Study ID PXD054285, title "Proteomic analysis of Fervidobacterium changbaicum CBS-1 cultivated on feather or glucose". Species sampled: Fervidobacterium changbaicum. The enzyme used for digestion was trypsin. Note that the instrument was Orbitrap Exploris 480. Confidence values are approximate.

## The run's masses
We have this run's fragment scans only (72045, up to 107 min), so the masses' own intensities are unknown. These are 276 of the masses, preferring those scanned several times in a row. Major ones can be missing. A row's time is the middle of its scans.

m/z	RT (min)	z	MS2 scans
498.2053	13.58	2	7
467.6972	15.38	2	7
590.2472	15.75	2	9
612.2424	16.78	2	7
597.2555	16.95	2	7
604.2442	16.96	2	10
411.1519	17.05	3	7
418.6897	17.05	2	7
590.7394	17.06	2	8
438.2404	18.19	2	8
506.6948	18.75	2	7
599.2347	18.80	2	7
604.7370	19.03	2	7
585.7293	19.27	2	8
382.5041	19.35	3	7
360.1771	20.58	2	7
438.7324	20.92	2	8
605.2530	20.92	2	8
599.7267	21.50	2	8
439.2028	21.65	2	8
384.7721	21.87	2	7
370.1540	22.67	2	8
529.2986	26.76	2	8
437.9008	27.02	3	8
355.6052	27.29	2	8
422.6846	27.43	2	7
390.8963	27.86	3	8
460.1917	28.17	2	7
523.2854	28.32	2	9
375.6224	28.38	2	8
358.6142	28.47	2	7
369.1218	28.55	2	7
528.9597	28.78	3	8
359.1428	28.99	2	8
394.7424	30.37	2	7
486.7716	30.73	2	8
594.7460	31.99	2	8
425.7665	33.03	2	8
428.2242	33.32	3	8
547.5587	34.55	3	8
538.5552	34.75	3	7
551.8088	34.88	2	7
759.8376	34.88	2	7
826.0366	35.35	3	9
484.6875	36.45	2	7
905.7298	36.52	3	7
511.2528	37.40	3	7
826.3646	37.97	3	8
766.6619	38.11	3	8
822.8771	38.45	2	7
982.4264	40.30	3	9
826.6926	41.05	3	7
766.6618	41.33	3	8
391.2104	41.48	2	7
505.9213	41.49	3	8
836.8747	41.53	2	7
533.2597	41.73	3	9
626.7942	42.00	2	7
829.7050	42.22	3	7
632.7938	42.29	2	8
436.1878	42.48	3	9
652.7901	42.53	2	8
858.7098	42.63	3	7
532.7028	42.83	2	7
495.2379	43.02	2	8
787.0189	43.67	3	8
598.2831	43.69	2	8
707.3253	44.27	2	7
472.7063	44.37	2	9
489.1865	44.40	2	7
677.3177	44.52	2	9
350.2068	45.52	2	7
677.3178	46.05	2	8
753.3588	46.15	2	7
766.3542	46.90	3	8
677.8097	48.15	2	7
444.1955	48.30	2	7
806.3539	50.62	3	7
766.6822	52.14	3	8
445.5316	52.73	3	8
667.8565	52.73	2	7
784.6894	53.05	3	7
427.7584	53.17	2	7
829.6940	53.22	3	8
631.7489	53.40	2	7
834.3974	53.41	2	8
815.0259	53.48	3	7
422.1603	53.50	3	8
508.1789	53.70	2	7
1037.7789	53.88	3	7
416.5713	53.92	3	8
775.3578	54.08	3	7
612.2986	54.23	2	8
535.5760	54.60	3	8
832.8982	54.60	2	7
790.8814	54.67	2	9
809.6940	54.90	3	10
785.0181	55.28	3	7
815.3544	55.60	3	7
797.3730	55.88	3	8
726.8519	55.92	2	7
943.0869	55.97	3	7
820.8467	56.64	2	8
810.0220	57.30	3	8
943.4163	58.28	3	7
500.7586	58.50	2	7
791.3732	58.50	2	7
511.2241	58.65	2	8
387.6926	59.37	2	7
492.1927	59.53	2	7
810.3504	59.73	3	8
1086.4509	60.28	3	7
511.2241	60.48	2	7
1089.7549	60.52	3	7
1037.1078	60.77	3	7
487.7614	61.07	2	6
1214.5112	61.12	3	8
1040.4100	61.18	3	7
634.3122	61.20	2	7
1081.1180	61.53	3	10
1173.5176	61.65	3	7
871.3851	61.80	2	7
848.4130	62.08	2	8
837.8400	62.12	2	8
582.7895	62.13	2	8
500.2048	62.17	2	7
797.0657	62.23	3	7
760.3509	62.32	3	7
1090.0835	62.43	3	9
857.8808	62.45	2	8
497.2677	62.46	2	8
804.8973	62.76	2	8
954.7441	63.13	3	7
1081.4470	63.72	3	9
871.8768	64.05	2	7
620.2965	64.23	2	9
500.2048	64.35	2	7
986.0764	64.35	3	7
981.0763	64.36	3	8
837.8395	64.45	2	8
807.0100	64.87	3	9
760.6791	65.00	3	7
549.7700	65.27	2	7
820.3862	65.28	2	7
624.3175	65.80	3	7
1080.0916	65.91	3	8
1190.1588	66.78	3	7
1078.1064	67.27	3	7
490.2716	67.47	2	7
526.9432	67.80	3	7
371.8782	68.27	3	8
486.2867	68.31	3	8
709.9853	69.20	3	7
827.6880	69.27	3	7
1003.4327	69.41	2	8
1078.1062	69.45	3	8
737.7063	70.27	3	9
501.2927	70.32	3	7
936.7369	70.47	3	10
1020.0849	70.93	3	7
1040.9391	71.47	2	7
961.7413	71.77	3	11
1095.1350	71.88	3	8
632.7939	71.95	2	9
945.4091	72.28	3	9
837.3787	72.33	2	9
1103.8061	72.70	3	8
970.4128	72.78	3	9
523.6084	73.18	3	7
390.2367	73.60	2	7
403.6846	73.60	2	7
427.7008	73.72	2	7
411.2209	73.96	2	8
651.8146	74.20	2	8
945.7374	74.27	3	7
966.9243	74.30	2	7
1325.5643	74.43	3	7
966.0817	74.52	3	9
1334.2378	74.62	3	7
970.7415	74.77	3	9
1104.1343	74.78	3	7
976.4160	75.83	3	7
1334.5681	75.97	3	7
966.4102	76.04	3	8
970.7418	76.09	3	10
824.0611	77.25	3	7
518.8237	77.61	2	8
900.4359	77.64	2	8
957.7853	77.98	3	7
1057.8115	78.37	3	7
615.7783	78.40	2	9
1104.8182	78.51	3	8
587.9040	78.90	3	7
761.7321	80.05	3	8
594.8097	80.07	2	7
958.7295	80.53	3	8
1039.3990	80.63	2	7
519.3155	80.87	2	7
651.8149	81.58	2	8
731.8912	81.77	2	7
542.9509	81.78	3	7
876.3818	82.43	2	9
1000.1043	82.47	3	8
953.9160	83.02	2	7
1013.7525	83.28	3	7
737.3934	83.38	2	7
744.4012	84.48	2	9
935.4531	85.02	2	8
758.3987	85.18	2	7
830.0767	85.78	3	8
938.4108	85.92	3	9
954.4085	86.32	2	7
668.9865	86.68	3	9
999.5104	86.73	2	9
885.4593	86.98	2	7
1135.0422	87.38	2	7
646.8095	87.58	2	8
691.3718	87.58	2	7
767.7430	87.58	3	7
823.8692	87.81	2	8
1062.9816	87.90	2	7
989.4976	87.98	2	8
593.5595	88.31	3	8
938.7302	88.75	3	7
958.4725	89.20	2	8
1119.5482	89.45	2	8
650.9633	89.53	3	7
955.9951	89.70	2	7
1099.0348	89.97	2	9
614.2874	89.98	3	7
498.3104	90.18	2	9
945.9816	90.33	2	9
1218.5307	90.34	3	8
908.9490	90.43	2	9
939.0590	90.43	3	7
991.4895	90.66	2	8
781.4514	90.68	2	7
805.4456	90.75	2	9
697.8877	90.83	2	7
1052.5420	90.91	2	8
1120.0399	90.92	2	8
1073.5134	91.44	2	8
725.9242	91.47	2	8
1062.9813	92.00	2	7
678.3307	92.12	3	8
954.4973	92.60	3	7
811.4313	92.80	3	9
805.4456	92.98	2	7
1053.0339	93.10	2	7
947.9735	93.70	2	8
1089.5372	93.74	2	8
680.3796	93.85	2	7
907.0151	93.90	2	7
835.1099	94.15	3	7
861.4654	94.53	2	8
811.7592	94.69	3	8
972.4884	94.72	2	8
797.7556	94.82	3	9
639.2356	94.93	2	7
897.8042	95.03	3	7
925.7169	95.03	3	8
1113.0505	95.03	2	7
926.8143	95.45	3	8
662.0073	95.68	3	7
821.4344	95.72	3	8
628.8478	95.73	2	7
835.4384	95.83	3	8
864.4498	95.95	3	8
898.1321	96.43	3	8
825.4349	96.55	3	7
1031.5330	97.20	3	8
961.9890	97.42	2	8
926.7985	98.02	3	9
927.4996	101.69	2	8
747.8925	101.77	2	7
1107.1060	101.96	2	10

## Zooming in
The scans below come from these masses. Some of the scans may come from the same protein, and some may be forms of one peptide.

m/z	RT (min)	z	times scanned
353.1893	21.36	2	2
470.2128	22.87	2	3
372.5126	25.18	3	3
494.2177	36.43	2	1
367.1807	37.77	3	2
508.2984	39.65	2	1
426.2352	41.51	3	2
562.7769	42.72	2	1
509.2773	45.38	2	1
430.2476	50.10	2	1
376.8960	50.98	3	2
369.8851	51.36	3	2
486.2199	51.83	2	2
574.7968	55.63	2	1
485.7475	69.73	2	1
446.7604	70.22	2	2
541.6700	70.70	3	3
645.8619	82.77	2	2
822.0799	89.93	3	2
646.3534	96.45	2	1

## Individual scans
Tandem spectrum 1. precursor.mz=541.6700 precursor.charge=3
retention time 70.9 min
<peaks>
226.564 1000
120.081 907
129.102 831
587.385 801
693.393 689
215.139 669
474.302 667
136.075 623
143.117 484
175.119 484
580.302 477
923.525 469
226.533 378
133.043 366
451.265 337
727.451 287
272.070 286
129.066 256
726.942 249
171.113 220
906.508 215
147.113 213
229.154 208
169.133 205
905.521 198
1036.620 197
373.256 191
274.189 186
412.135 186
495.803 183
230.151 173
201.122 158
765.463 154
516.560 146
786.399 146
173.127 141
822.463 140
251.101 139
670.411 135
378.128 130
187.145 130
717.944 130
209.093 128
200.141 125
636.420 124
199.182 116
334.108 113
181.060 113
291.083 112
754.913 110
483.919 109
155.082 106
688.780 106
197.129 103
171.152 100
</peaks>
Peak identities:
a2: 143.117
b2: 171.113
y1: 175.119
y2: 274.189
y3: 373.256
y4: 474.302
y5: 587.385
b6: 636.420
y12^2: 670.411
y13-H2O^2: 717.944
y13^2: 726.942
b7: 765.463
b9-H2O: 905.521
b9-NH3: 906.508
b9: 923.525
b10: 1036.620
Assignment: AVLRPVEGTILTVVR
Confidence in the match: secure

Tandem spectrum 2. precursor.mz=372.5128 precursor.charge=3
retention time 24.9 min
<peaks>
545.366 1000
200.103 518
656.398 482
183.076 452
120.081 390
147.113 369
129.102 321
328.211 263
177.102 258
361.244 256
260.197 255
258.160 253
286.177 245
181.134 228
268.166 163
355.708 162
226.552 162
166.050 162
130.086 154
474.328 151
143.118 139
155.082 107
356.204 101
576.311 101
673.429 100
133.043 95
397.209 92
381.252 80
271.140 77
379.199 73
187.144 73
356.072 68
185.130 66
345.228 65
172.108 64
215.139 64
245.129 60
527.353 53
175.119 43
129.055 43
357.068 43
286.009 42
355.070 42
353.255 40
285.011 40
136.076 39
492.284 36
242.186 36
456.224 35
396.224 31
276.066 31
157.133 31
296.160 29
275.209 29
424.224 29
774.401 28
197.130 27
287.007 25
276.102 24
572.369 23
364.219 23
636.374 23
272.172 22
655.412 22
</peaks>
Peak identities:
F immonium: 120.081
y1-H2O: 129.102
y1-NH3: 130.086
C(cam) immonium: 133.043
y1: 147.113
a2: 177.102
y4^2: 268.166
y2: 275.209
y7-CH4SO^2: 424.224
y7^2: 456.224
y5: 636.374
Assignment: GFC[Carbamidomethyl]DTLM[Oxidation]KK
Confidence in the match: probable
Probably mixed in: AQALTIK (2+, m/z 372.73): b2 200.103, y2 260.197, b3 271.140, y3 361.244, y4 474.328, y5 545.366, y6 673.429

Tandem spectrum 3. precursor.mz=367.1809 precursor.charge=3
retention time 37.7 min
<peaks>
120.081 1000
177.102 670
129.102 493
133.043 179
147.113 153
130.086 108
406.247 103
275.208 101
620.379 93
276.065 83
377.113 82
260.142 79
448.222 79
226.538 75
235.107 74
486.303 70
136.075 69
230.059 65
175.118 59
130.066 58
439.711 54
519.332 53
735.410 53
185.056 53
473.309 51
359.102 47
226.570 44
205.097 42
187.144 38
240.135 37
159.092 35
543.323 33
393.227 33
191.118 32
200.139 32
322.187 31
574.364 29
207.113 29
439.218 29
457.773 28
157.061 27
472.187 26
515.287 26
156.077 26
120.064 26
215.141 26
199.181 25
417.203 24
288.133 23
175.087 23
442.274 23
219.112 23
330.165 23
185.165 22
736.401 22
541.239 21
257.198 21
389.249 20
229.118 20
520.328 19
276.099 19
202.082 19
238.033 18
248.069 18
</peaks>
Compared with scan 2, the neutral mass is about 16.00 Da lighter. Shared peaks include scan 2's y1 and y2. Moved by the same mass, divided by the ion's charge: that scan's y5 to 620.379, y7^2 to 448.222.
Peak identities:
F immonium: 120.081
y1-H2O: 129.102
y1-NH3: 130.086
C(cam) immonium: 133.043
y1: 147.113
a2: 177.102
internal TL-CO: 187.144
b2: 205.097
internal TL: 215.141
internal C[Carbamidomethyl]D-CO: 248.069
y2-H2O: 257.198
internal MK: 260.142
y2: 275.208
internal C[Carbamidomethyl]D: 276.065
internal DTL: 330.165
internal C[Carbamidomethyl]DT-H2O: 359.102
internal C[Carbamidomethyl]DT: 377.113
y3: 406.247
y7-H2O^2: 439.218
y7-NH3^2: 439.711
y7^2: 448.222
y4: 519.332
y5: 620.379
y6: 735.410
Assignment: GFC[Carbamidomethyl]DTLMKK
Confidence in the match: secure

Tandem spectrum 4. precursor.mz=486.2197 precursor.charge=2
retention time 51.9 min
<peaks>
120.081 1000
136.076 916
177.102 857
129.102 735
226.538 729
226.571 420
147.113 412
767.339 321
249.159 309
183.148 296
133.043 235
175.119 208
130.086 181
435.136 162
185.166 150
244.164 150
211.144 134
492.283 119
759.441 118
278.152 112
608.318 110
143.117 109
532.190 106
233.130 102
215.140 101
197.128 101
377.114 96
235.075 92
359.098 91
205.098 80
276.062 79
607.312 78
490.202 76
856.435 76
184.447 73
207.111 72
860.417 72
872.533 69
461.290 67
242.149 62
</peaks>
Compared with scan 3, the neutral mass is about 128.10 Da lighter. Shared peaks include scan 3's b2 and y1. Shifted by that mass: that scan's y3 to 278.152 (y2 here), y5 to 492.283 (y4 here), y6 to 607.312 (y5 here).
Peak identities:
F immonium: 120.081
y1-H2O: 129.102
y1-NH3: 130.086
C(cam) immonium: 133.043
y1: 147.113
a2: 177.102
b2: 205.098
y2: 278.152
internal C[Carbamidomethyl]DT-H2O: 359.098
internal C[Carbamidomethyl]DT: 377.114
y4: 492.283
y5: 607.312
y6: 767.339
Assignment: GFC[Carbamidomethyl]DTLMK
Confidence in the match: secure

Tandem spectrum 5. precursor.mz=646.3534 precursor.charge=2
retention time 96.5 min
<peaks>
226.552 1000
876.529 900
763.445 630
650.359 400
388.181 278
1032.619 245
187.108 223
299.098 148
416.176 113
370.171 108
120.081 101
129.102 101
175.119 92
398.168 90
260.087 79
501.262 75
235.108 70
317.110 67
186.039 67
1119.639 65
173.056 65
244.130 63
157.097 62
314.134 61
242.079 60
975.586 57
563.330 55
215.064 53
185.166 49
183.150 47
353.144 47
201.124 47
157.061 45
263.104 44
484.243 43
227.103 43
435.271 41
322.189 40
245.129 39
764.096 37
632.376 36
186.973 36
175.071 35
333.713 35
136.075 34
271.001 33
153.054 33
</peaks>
Peak identities:
F immonium: 120.081
internal GV-CO: 129.102
internal GV: 157.097
b2: 173.056
y1: 175.119
internal LS: 201.124
b3-H2O: 242.079
internal SGV: 244.130
b3: 260.087
b4-H2O: 299.098
b4: 317.110
y2: 322.189
a5: 388.181
b5-H2O: 398.168
b5: 416.176
y3: 435.271
y4: 563.330
y5: 650.359
y6: 763.445
y7: 876.529
y8: 975.586
y9: 1032.619
y10: 1119.639
Assignment: GN[Deamidated]SGVILSQIFR
Confidence in the match: secure

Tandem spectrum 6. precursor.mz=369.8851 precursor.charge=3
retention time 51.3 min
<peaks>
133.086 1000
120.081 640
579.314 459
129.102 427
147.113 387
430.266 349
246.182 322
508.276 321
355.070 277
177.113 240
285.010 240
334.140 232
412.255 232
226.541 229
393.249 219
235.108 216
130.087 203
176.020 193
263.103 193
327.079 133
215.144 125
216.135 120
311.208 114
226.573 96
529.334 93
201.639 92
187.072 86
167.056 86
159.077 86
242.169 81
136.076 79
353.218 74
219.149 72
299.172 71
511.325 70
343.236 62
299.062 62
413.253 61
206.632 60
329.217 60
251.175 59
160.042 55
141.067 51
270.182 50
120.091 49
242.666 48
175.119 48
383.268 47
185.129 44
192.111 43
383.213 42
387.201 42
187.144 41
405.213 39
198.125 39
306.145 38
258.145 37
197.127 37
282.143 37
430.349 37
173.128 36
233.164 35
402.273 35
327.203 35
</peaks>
Peak identities:
F immonium: 120.081
y1-H2O: 129.102
y1-NH3: 130.087
y1: 147.113
internal AD-CO: 159.077
internal AD: 187.072
y3^2: 197.127
b2-H2O: 198.125
b4-H2O^2: 206.632
b2: 216.135
internal DF-CO: 235.108
y2: 246.182
internal DF: 263.103
b3-H2O: 311.208
b3: 329.217
internal ADF: 334.140
internal KLT: 343.236
y3: 393.249
a4: 402.273
b4-H2O: 412.255
b4: 430.266
y4: 508.276
b5-H2O: 511.325
b5: 529.334
y5: 579.314
Assignment: SKLTVADFVK
Confidence in the match: secure

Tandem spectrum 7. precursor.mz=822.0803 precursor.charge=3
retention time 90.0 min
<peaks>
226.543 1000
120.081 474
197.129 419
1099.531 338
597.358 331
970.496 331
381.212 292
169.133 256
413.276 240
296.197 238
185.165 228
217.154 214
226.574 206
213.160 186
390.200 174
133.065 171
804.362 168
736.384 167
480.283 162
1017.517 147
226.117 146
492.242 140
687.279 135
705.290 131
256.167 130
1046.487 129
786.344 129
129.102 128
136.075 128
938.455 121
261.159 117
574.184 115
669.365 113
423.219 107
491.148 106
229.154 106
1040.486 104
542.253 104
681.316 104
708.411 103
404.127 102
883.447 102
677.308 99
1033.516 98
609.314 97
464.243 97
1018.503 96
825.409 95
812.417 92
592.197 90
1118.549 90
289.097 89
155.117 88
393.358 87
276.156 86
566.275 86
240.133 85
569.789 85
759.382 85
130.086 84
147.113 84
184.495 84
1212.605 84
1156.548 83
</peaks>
Peak identities:
F immonium: 120.081
y1-H2O: 129.102
y1-NH3: 130.086
y1: 147.113
a2: 185.165
b2: 213.160
y2: 276.156
internal LFE: 390.200
y3: 423.219
b10^2: 569.789
b6: 681.316
y6: 736.384
y7: 883.447
b8: 938.455
y8: 970.496
b9-H2O: 1033.516
y9: 1099.531
y10: 1212.605
Assignment: VLDEHSKELSNLESFEALFEK
Confidence in the match: secure

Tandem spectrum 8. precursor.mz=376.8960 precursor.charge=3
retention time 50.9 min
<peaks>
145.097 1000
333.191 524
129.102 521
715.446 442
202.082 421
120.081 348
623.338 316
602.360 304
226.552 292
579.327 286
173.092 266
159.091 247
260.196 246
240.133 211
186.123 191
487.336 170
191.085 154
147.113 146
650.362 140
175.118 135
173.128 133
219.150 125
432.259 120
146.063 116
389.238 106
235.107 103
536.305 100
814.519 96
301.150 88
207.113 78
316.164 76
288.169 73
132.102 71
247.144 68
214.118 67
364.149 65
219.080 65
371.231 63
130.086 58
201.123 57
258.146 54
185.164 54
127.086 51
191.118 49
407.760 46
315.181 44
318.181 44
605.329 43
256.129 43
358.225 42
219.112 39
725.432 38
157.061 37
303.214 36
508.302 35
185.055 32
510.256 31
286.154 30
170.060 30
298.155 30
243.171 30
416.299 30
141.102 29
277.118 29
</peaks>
Peak identities:
a2: 173.128
y1: 175.118
b2: 201.123
y2: 303.214
y6^2: 358.225
y7^2: 407.760
y3: 416.299
y4: 487.336
y9^2: 508.302
y5: 602.360
y6: 715.446
y7: 814.519
Assignment: LSNVLDAIKR
Confidence in the match: secure

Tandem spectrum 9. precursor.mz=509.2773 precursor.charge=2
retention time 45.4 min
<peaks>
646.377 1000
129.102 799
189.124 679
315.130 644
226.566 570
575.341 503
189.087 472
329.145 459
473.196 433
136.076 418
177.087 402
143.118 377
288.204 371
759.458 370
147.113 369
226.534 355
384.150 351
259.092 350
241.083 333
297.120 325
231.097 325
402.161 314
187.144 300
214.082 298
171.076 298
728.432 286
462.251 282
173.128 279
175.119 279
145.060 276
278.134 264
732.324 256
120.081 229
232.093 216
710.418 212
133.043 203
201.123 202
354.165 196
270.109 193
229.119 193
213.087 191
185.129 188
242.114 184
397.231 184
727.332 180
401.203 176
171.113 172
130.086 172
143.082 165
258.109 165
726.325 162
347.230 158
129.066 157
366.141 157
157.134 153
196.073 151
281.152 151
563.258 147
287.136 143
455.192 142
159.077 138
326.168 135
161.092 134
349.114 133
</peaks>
Peak identities:
y1-H2O: 129.102
y1-NH3: 130.086
y1: 147.113
a2: 231.097
b2-H2O: 241.083
b2: 259.092
y3: 347.230
b3-H2O: 354.165
internal ALDT: 401.203
y4: 462.251
y5: 575.341
y6: 646.377
y7: 759.458
Assignment: EEIALDTVK
Confidence in the match: secure

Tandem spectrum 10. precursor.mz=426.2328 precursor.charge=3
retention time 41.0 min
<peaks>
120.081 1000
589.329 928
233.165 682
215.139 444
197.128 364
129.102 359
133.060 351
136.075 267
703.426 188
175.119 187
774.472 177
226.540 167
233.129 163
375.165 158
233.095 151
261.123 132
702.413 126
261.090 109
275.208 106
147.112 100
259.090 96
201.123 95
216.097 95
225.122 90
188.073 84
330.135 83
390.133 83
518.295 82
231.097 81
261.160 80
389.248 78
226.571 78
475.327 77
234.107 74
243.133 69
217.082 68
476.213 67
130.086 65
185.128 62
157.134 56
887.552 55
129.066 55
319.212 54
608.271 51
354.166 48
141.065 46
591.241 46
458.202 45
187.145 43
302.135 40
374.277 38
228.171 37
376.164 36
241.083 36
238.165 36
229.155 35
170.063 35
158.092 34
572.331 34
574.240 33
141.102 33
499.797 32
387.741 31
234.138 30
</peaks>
Peak identities:
y1-H2O: 129.102
y1-NH3: 130.086
y1: 147.112
a2: 233.095
y4^2: 238.165
b2: 261.090
y2: 275.208
y3: 374.277
y7^2: 387.741
b3: 390.133
y4: 475.327
y9-H2O^2: 499.797
y6: 703.426
y7: 774.472
y8: 887.552
Assignment: MEEIALDTVKK
Confidence in the match: probable

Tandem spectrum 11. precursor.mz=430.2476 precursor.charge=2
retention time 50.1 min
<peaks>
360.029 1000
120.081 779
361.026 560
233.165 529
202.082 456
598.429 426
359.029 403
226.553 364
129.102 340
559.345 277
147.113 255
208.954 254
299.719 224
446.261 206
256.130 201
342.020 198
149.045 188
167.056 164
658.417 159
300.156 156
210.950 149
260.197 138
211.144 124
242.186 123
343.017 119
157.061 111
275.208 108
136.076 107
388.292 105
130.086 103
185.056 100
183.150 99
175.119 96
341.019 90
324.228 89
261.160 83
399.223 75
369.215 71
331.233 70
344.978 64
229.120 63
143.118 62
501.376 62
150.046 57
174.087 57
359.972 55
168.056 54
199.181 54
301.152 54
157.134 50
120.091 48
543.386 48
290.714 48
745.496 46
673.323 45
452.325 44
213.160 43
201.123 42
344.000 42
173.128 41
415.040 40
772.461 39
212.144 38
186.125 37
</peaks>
Peak identities:
y1-H2O: 129.102
y1-NH3: 130.086
y1: 147.113
a2: 174.087
b2-NH3: 185.056
b2: 202.082
y2-H2O: 242.186
y2: 260.197
b3: 301.152
y3: 331.233
y4: 446.261
y5: 559.345
y6: 658.417
y7: 772.461
Assignment: SNVLDAIK
Confidence in the match: secure

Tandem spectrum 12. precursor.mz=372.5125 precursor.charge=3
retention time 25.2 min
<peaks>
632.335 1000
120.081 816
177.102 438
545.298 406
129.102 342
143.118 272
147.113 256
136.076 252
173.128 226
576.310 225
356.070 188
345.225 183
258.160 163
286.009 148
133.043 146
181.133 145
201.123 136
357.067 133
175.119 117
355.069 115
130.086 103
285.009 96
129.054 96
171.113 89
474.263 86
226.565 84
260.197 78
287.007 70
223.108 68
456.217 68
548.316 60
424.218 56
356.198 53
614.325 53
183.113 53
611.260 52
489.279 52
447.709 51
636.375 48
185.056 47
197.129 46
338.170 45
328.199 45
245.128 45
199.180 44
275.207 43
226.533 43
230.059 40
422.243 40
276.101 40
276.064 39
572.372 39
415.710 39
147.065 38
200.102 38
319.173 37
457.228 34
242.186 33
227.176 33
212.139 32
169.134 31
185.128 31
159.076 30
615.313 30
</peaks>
Same precursor as scan 2 and at about the same time. The peaks in common include that scan's y1, y2, y5 and y7^2.
Peak identities:
F immonium: 120.081
y1-H2O: 129.102
y1-NH3: 130.086
C(cam) immonium: 133.043
y1: 147.113
a2: 177.102
y2: 275.207
y3: 422.243
y7-CH4SO^2: 424.218
y7-NH3^2: 447.709
y7^2: 456.217
y5-CH4SO: 572.372
y5: 636.375
Assignment: GFC[Carbamidomethyl]DTLM[Oxidation]KK
Confidence in the match: secure

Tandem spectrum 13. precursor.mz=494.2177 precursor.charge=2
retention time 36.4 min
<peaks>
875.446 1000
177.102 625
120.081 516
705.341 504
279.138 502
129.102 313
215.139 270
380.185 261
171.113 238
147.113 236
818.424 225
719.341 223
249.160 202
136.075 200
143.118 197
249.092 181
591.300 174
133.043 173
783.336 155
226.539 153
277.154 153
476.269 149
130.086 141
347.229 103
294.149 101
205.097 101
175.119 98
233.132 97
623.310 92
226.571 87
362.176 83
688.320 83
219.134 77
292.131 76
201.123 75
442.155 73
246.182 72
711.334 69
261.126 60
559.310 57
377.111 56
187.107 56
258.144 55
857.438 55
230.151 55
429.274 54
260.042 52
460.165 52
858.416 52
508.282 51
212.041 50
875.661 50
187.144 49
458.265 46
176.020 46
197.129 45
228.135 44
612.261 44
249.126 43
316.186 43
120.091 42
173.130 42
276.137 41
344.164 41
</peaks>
Compared with scan 4, this peptide measures about 16.00 Da heavier. The peaks in common include that scan's b2 and y1. Shifted by that mass: that scan's y2 to 294.149, y4 to 508.282, y5 to 623.310, y6 to 783.336.
Peak identities:
F immonium: 120.081
y1-H2O: 129.102
y1-NH3: 130.086
C(cam) immonium: 133.043
y1: 147.113
a2: 177.102
b2: 205.097
y2-CH4SO: 230.151
y2-H2O: 276.137
y2: 294.149
internal TLM[Oxidation]-H2O: 344.164
internal TLM[Oxidation]: 362.176
internal C[Carbamidomethyl]DT: 377.111
y4: 508.282
y5-CH4SO: 559.310
y5: 623.310
y6-CH4SO: 719.341
y6: 783.336
Assignment: GFC[Carbamidomethyl]DTLM[Oxidation]K
Confidence in the match: secure

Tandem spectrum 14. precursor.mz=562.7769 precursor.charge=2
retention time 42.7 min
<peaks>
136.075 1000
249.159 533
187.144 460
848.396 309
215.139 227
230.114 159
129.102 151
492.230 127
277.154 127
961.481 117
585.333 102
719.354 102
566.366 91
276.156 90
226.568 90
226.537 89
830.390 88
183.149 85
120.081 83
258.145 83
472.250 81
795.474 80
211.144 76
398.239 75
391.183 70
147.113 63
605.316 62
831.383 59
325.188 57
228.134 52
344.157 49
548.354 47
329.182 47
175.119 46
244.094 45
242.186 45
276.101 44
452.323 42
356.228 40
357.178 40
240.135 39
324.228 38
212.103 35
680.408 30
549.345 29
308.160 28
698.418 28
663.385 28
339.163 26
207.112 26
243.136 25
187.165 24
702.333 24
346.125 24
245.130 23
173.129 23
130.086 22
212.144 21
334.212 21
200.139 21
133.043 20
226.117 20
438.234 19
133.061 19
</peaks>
Peak identities:
y1-H2O: 129.102
y1-NH3: 130.086
Y immonium: 136.075
y1: 147.113
internal LT-CO: 187.144
internal NL-CO: 200.139
internal LT: 215.139
internal NL: 228.134
internal LE: 243.136
internal EN: 244.094
a2: 249.159
y2-H2O: 258.145
y2: 276.156
b2: 277.154
internal NLT: 329.182
internal TDE: 346.125
internal LEN: 357.178
y3: 391.183
y4: 492.230
y5: 605.316
y6-NH3: 702.333
y6: 719.354
y7-H2O: 830.390
b7-H2O: 831.383
y7: 848.396
y8: 961.481
Assignment: YLENLTDEK
Confidence in the match: secure

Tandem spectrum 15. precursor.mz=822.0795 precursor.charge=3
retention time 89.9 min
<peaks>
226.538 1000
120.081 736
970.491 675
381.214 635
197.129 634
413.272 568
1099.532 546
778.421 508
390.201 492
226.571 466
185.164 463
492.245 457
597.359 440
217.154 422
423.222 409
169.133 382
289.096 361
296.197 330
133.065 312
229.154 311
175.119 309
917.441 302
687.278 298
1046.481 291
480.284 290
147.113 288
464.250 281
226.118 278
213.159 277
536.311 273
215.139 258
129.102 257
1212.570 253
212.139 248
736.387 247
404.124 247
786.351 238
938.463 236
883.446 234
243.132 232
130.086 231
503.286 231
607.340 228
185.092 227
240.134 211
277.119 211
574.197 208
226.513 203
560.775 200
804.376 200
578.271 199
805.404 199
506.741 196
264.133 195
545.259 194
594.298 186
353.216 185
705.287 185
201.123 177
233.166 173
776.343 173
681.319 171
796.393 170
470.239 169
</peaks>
Same precursor as scan 7 and at about the same time. Recurring here: that scan's b6, b8, y1, y3, y6, y7, y8 and y9.
Peak identities:
F immonium: 120.081
y1-H2O: 129.102
y1-NH3: 130.086
y1: 147.113
a2: 185.164
b2: 213.159
internal LFE: 390.201
y3: 423.222
y4: 536.311
b10-H2O^2: 560.775
b5: 594.298
y5: 607.340
b6: 681.319
y6: 736.387
y7: 883.446
b8: 938.463
y8: 970.491
y9: 1099.532
Assignment: VLDEHSKELSNLESFEALFEK
Confidence in the match: secure

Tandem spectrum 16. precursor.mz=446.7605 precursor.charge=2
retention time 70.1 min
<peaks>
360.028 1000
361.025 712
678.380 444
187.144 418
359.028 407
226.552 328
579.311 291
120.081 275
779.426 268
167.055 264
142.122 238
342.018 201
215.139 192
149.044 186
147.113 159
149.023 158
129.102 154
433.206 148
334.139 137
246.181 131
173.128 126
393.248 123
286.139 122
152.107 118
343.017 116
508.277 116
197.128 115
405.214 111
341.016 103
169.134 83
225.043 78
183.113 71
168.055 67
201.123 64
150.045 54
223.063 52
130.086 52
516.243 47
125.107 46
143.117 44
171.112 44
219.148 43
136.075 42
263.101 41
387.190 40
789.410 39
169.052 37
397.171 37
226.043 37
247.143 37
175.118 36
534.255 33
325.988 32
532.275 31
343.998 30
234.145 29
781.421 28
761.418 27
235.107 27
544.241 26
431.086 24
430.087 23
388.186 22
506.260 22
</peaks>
Peak identities:
F immonium: 120.081
y1-H2O: 129.102
y1-NH3: 130.086
y1: 147.113
a2: 187.144
b2-H2O: 197.128
b2: 215.139
y2: 246.181
internal VAD: 286.139
internal ADF: 334.139
y3: 393.248
internal VADF: 433.206
y4: 508.277
y5: 579.311
y6: 678.380
y7-H2O: 761.418
y7: 779.426
Assignment: LTVADFVK
Confidence in the match: uncertain
Other candidates: ITVADFVK, uncertain

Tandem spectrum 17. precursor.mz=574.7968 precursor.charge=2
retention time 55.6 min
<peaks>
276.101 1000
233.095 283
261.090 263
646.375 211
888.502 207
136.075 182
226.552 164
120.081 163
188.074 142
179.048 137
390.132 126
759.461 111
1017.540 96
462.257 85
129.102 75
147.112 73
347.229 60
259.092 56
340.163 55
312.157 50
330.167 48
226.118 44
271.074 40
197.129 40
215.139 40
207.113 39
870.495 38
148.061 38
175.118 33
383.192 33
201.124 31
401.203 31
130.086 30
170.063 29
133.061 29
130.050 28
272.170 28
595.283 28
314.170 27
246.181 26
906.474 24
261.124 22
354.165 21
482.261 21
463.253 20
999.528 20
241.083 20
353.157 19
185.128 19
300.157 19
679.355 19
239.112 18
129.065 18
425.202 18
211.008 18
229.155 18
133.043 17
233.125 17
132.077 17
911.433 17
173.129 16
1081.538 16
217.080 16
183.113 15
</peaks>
Against scan 10, this peptide measures about 128.10 Da lighter. The peaks in common include that scan's b2, b3 and y1. Moved by the same mass: scan 10's y3 to 246.181 (y2 here), y4 to 347.229 (y3 here), y7 to 646.375 (y6 here), y8 to 759.461 (y7 here).
Peak identities:
y1-H2O: 129.102
y1-NH3: 130.086
y1: 147.112
y2-NH3: 229.155
a2: 233.095
y2: 246.181
b2: 261.090
internal ALD: 300.157
internal LDT-H2O: 312.157
internal EIA: 314.170
internal LDT: 330.167
y3: 347.229
b3: 390.132
internal ALDT: 401.203
y4: 462.257
y6: 646.375
y7: 759.461
y8-H2O: 870.495
y8: 888.502
y9-H2O: 999.528
y9: 1017.540
Assignment: MEEIALDTVK
Confidence in the match: secure

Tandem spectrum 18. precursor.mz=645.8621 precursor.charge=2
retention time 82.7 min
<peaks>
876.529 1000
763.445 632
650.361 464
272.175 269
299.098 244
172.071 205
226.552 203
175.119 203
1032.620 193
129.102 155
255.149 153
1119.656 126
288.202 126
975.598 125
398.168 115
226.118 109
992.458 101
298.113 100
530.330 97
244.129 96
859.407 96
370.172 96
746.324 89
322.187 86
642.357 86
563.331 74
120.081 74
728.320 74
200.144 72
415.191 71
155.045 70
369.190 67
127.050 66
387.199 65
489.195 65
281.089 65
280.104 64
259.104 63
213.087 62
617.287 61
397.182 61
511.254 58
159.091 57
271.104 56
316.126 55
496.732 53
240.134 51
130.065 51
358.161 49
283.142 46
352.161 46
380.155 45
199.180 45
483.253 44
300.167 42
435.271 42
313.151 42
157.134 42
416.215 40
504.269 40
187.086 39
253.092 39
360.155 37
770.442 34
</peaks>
Compared with scan 5, the neutral mass is about 0.98 Da lighter. The peaks in common include that scan's y3, y4, y5, y6, y7, y8, y9 and y10. Shifted by that mass: scan 5's b2 to 172.071, b3 to 259.104, b4 to 316.126, b5 to 415.191.
Peak identities:
F immonium: 120.081
b2-NH3: 155.045
b2: 172.071
y1: 175.119
internal SGV-H2O: 226.118
internal SGV: 244.129
b3: 259.104
b4-H2O: 298.113
b4-NH3: 299.098
b4: 316.126
y2: 322.187
a5: 387.199
b5-H2O: 397.182
b5-NH3: 398.168
b5: 415.191
y3: 435.271
b6-NH3: 511.254
y4: 563.331
y5: 650.361
y6: 763.445
y7: 876.529
y8: 975.598
y9: 1032.620
y10: 1119.656
Assignment: GNSGVILSQIFR
Confidence in the match: secure

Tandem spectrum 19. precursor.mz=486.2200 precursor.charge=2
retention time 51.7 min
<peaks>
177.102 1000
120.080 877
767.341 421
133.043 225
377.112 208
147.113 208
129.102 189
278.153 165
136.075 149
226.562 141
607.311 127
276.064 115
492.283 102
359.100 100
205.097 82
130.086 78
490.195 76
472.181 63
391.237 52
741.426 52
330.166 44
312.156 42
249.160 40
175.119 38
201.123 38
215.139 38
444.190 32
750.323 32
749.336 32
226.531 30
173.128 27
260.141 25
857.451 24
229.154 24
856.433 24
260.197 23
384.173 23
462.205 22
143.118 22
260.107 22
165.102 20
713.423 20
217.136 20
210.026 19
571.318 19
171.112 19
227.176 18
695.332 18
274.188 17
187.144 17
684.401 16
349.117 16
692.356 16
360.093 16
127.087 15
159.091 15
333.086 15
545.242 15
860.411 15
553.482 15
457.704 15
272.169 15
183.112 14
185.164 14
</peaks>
The same precursor as scan 4 and at about the same time. The peaks in common include that scan's b2, y1, y2, y4, y5 and y6.
Peak identities:
F immonium: 120.080
y1-H2O: 129.102
y1-NH3: 130.086
C(cam) immonium: 133.043
y1: 147.113
a2: 177.102
internal TL-CO: 187.144
b2: 205.097
internal TL: 215.139
y2-H2O: 260.141
internal C[Carbamidomethyl]D: 276.064
y2: 278.153
internal DTL-H2O: 312.156
internal DTL: 330.166
internal C[Carbamidomethyl]DT-H2O: 359.100
internal C[Carbamidomethyl]DT: 377.112
y6^2: 384.173
y3: 391.237
y7^2: 457.704
internal C[Carbamidomethyl]DTL: 490.195
y4: 492.283
y5: 607.311
y6-H2O: 749.336
y6: 767.341
Assignment: GFC[Carbamidomethyl]DTLMK
Confidence in the match: secure

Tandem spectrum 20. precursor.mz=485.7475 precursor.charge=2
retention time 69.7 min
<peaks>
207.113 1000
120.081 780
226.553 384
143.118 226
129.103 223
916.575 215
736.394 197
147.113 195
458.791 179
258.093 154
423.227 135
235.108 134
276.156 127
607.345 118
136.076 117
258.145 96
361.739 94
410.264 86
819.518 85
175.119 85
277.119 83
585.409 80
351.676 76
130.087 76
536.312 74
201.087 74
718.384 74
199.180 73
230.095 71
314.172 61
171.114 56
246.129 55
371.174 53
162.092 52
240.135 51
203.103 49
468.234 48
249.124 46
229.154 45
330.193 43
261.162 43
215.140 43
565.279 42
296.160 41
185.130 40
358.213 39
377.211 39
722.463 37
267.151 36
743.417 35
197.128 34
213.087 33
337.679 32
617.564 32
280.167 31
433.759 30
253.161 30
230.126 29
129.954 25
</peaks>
Compared with scan 15, the neutral mass is about 1493.74 Da lighter. Shared peaks include that scan's y1, y3, y4, y5 and y6.
Peak identities:
F immonium: 120.081
y1-H2O: 129.103
y1-NH3: 130.087
y1: 147.113
internal AL: 185.130
internal EA: 201.087
a2: 207.113
b2: 235.108
internal FE-CO: 249.124
y2-H2O: 258.145
internal LF: 261.162
y2: 276.156
internal FE: 277.119
internal EAL-H2O: 296.160
internal EAL: 314.172
y3: 423.227
y4: 536.312
y5: 607.345
y6-H2O: 718.384
y6: 736.394
Assignment: SFEALFEK
Confidence in the match: secure

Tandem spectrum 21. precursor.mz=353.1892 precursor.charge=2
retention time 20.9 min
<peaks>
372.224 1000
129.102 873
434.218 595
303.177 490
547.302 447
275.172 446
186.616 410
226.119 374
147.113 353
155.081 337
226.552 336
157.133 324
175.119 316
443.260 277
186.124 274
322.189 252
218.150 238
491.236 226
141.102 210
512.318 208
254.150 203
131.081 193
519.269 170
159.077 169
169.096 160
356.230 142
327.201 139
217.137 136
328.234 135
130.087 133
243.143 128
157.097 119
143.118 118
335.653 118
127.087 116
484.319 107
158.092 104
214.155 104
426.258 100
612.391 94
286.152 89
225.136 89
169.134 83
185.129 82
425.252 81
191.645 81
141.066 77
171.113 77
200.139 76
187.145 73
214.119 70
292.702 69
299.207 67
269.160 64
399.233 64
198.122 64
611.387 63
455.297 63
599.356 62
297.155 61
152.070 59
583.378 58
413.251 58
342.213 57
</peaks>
Peak identities:
a2: 131.081
b2-H2O: 141.066
y1-NH3: 158.092
b2: 159.077
y1: 175.119
b3-H2O: 254.150
y3-NH3: 286.152
y3: 303.177
y4: 434.218
y5: 547.302
Assignment: GTLMGAR
Confidence in the match: uncertain

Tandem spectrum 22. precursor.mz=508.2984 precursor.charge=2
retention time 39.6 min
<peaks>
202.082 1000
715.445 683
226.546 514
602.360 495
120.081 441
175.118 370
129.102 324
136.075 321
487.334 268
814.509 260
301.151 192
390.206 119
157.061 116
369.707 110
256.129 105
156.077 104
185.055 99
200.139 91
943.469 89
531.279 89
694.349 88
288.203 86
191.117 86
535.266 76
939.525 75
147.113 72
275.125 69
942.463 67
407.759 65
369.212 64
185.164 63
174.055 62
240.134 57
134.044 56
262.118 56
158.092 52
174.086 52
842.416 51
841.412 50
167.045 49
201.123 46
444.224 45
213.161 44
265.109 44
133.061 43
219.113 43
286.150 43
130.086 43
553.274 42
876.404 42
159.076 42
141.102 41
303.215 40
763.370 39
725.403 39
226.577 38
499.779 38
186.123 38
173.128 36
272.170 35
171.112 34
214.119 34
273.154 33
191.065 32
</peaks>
Relative to scan 8, this peptide measures about 113.08 Da lighter. Shared peaks include that scan's y1, y2, y4, y5, y6, y7 and y7^2.
Peak identities:
y1-NH3: 158.092
a2: 174.086
y1: 175.118
b2-NH3: 185.055
internal VL-CO: 185.164
internal NV-CO: 186.123
b2: 202.082
internal VL: 213.161
internal NV: 214.119
a3: 273.154
b3: 301.151
y2: 303.215
y7^2: 407.759
y4: 487.334
p-NH3^2: 499.779
y5: 602.360
y6: 715.445
y7: 814.509
Assignment: SNVLDAIKR
Confidence in the match: secure

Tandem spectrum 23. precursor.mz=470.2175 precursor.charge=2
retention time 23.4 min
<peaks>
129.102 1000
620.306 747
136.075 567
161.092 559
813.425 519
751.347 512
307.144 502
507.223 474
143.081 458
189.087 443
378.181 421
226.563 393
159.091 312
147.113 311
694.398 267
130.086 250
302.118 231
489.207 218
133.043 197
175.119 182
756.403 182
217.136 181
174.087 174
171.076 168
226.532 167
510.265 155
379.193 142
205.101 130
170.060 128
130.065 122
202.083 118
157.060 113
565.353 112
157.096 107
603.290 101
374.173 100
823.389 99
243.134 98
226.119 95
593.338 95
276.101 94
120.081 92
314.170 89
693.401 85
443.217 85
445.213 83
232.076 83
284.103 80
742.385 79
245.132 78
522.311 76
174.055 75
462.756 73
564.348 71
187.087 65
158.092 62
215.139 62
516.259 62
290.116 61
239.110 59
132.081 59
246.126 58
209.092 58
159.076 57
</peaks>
Peak identities:
y1-H2O: 129.102
y1-NH3: 130.086
C(cam) immonium: 133.043
y1: 147.113
a2: 161.092
b2-H2O: 171.076
b2: 189.087
y2-NH3: 290.116
b3-H2O: 302.118
y2: 307.144
internal LEA: 314.170
internal MLE: 374.173
y3: 378.181
internal MLEA: 445.213
y4-H2O: 489.207
y4: 507.223
y5: 620.306
y6: 751.347
Assignment: STMLEAC[Carbamidomethyl]K
Confidence in the match: secure

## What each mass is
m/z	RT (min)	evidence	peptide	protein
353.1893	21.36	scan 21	GTLMGAR (uncertain)	DAK2 domain-containing protein (A0ABX5QTW3), if the peptide is right
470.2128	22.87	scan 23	STMLEAC[Carbamidomethyl]K	DAK2 domain-containing protein (A0ABX5QTW3)
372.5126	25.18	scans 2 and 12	GFC[Carbamidomethyl]DTLM[Oxidation]KK	DAK2 domain-containing protein (A0ABX5QTW3)
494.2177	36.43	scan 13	GFC[Carbamidomethyl]DTLM[Oxidation]K	DAK2 domain-containing protein (A0ABX5QTW3)
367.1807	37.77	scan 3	GFC[Carbamidomethyl]DTLMKK	DAK2 domain-containing protein (A0ABX5QTW3)
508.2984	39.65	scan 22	SNVLDAIKR	DAK2 domain-containing protein (A0ABX5QTW3)
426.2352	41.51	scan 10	MEEIALDTVKK	DAK2 domain-containing protein (A0ABX5QTW3)
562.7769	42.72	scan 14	YLENLTDEK	DAK2 domain-containing protein (A0ABX5QTW3)
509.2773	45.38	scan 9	EEIALDTVK	DAK2 domain-containing protein (A0ABX5QTW3)
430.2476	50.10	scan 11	SNVLDAIK	DAK2 domain-containing protein (A0ABX5QTW3)
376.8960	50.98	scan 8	LSNVLDAIKR	DAK2 domain-containing protein (A0ABX5QTW3)
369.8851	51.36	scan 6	SKLTVADFVK	DAK2 domain-containing protein (A0ABX5QTW3)
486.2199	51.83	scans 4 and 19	GFC[Carbamidomethyl]DTLMK	DAK2 domain-containing protein (A0ABX5QTW3)
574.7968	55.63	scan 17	MEEIALDTVK	DAK2 domain-containing protein (A0ABX5QTW3)
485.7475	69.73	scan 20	SFEALFEK	DAK2 domain-containing protein (A0ABX5QTW3)
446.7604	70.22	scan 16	LTVADFVK (I or L uncertain)	DAK2 domain-containing protein (A0ABX5QTW3)
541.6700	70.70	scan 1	AVLRPVEGTILTVVR	DAK2 domain-containing protein (A0ABX5QTW3)
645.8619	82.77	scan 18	GNSGVILSQIFR	DAK2 domain-containing protein (A0ABX5QTW3)
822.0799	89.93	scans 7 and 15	VLDEHSKELSNLESFEALFEK	DAK2 domain-containing protein (A0ABX5QTW3)
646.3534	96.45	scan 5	GN[Deamidated]SGVILSQIFR	DAK2 domain-containing protein (A0ABX5QTW3)

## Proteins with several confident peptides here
- Scans 1, 2, 3, 4, 5, 6, 7, 8, 9, 10, 11, 12, 13, 14, 15, 16, 17, 18, 19, 20, 22 and 23: 16 peptides of DAK2 domain-containing protein (CBS1_08250, A0ABX5QTW3). These scans cover residues 47-73, 81-111 and 123-169 of its 538 residues. Scan 21 may belong here too.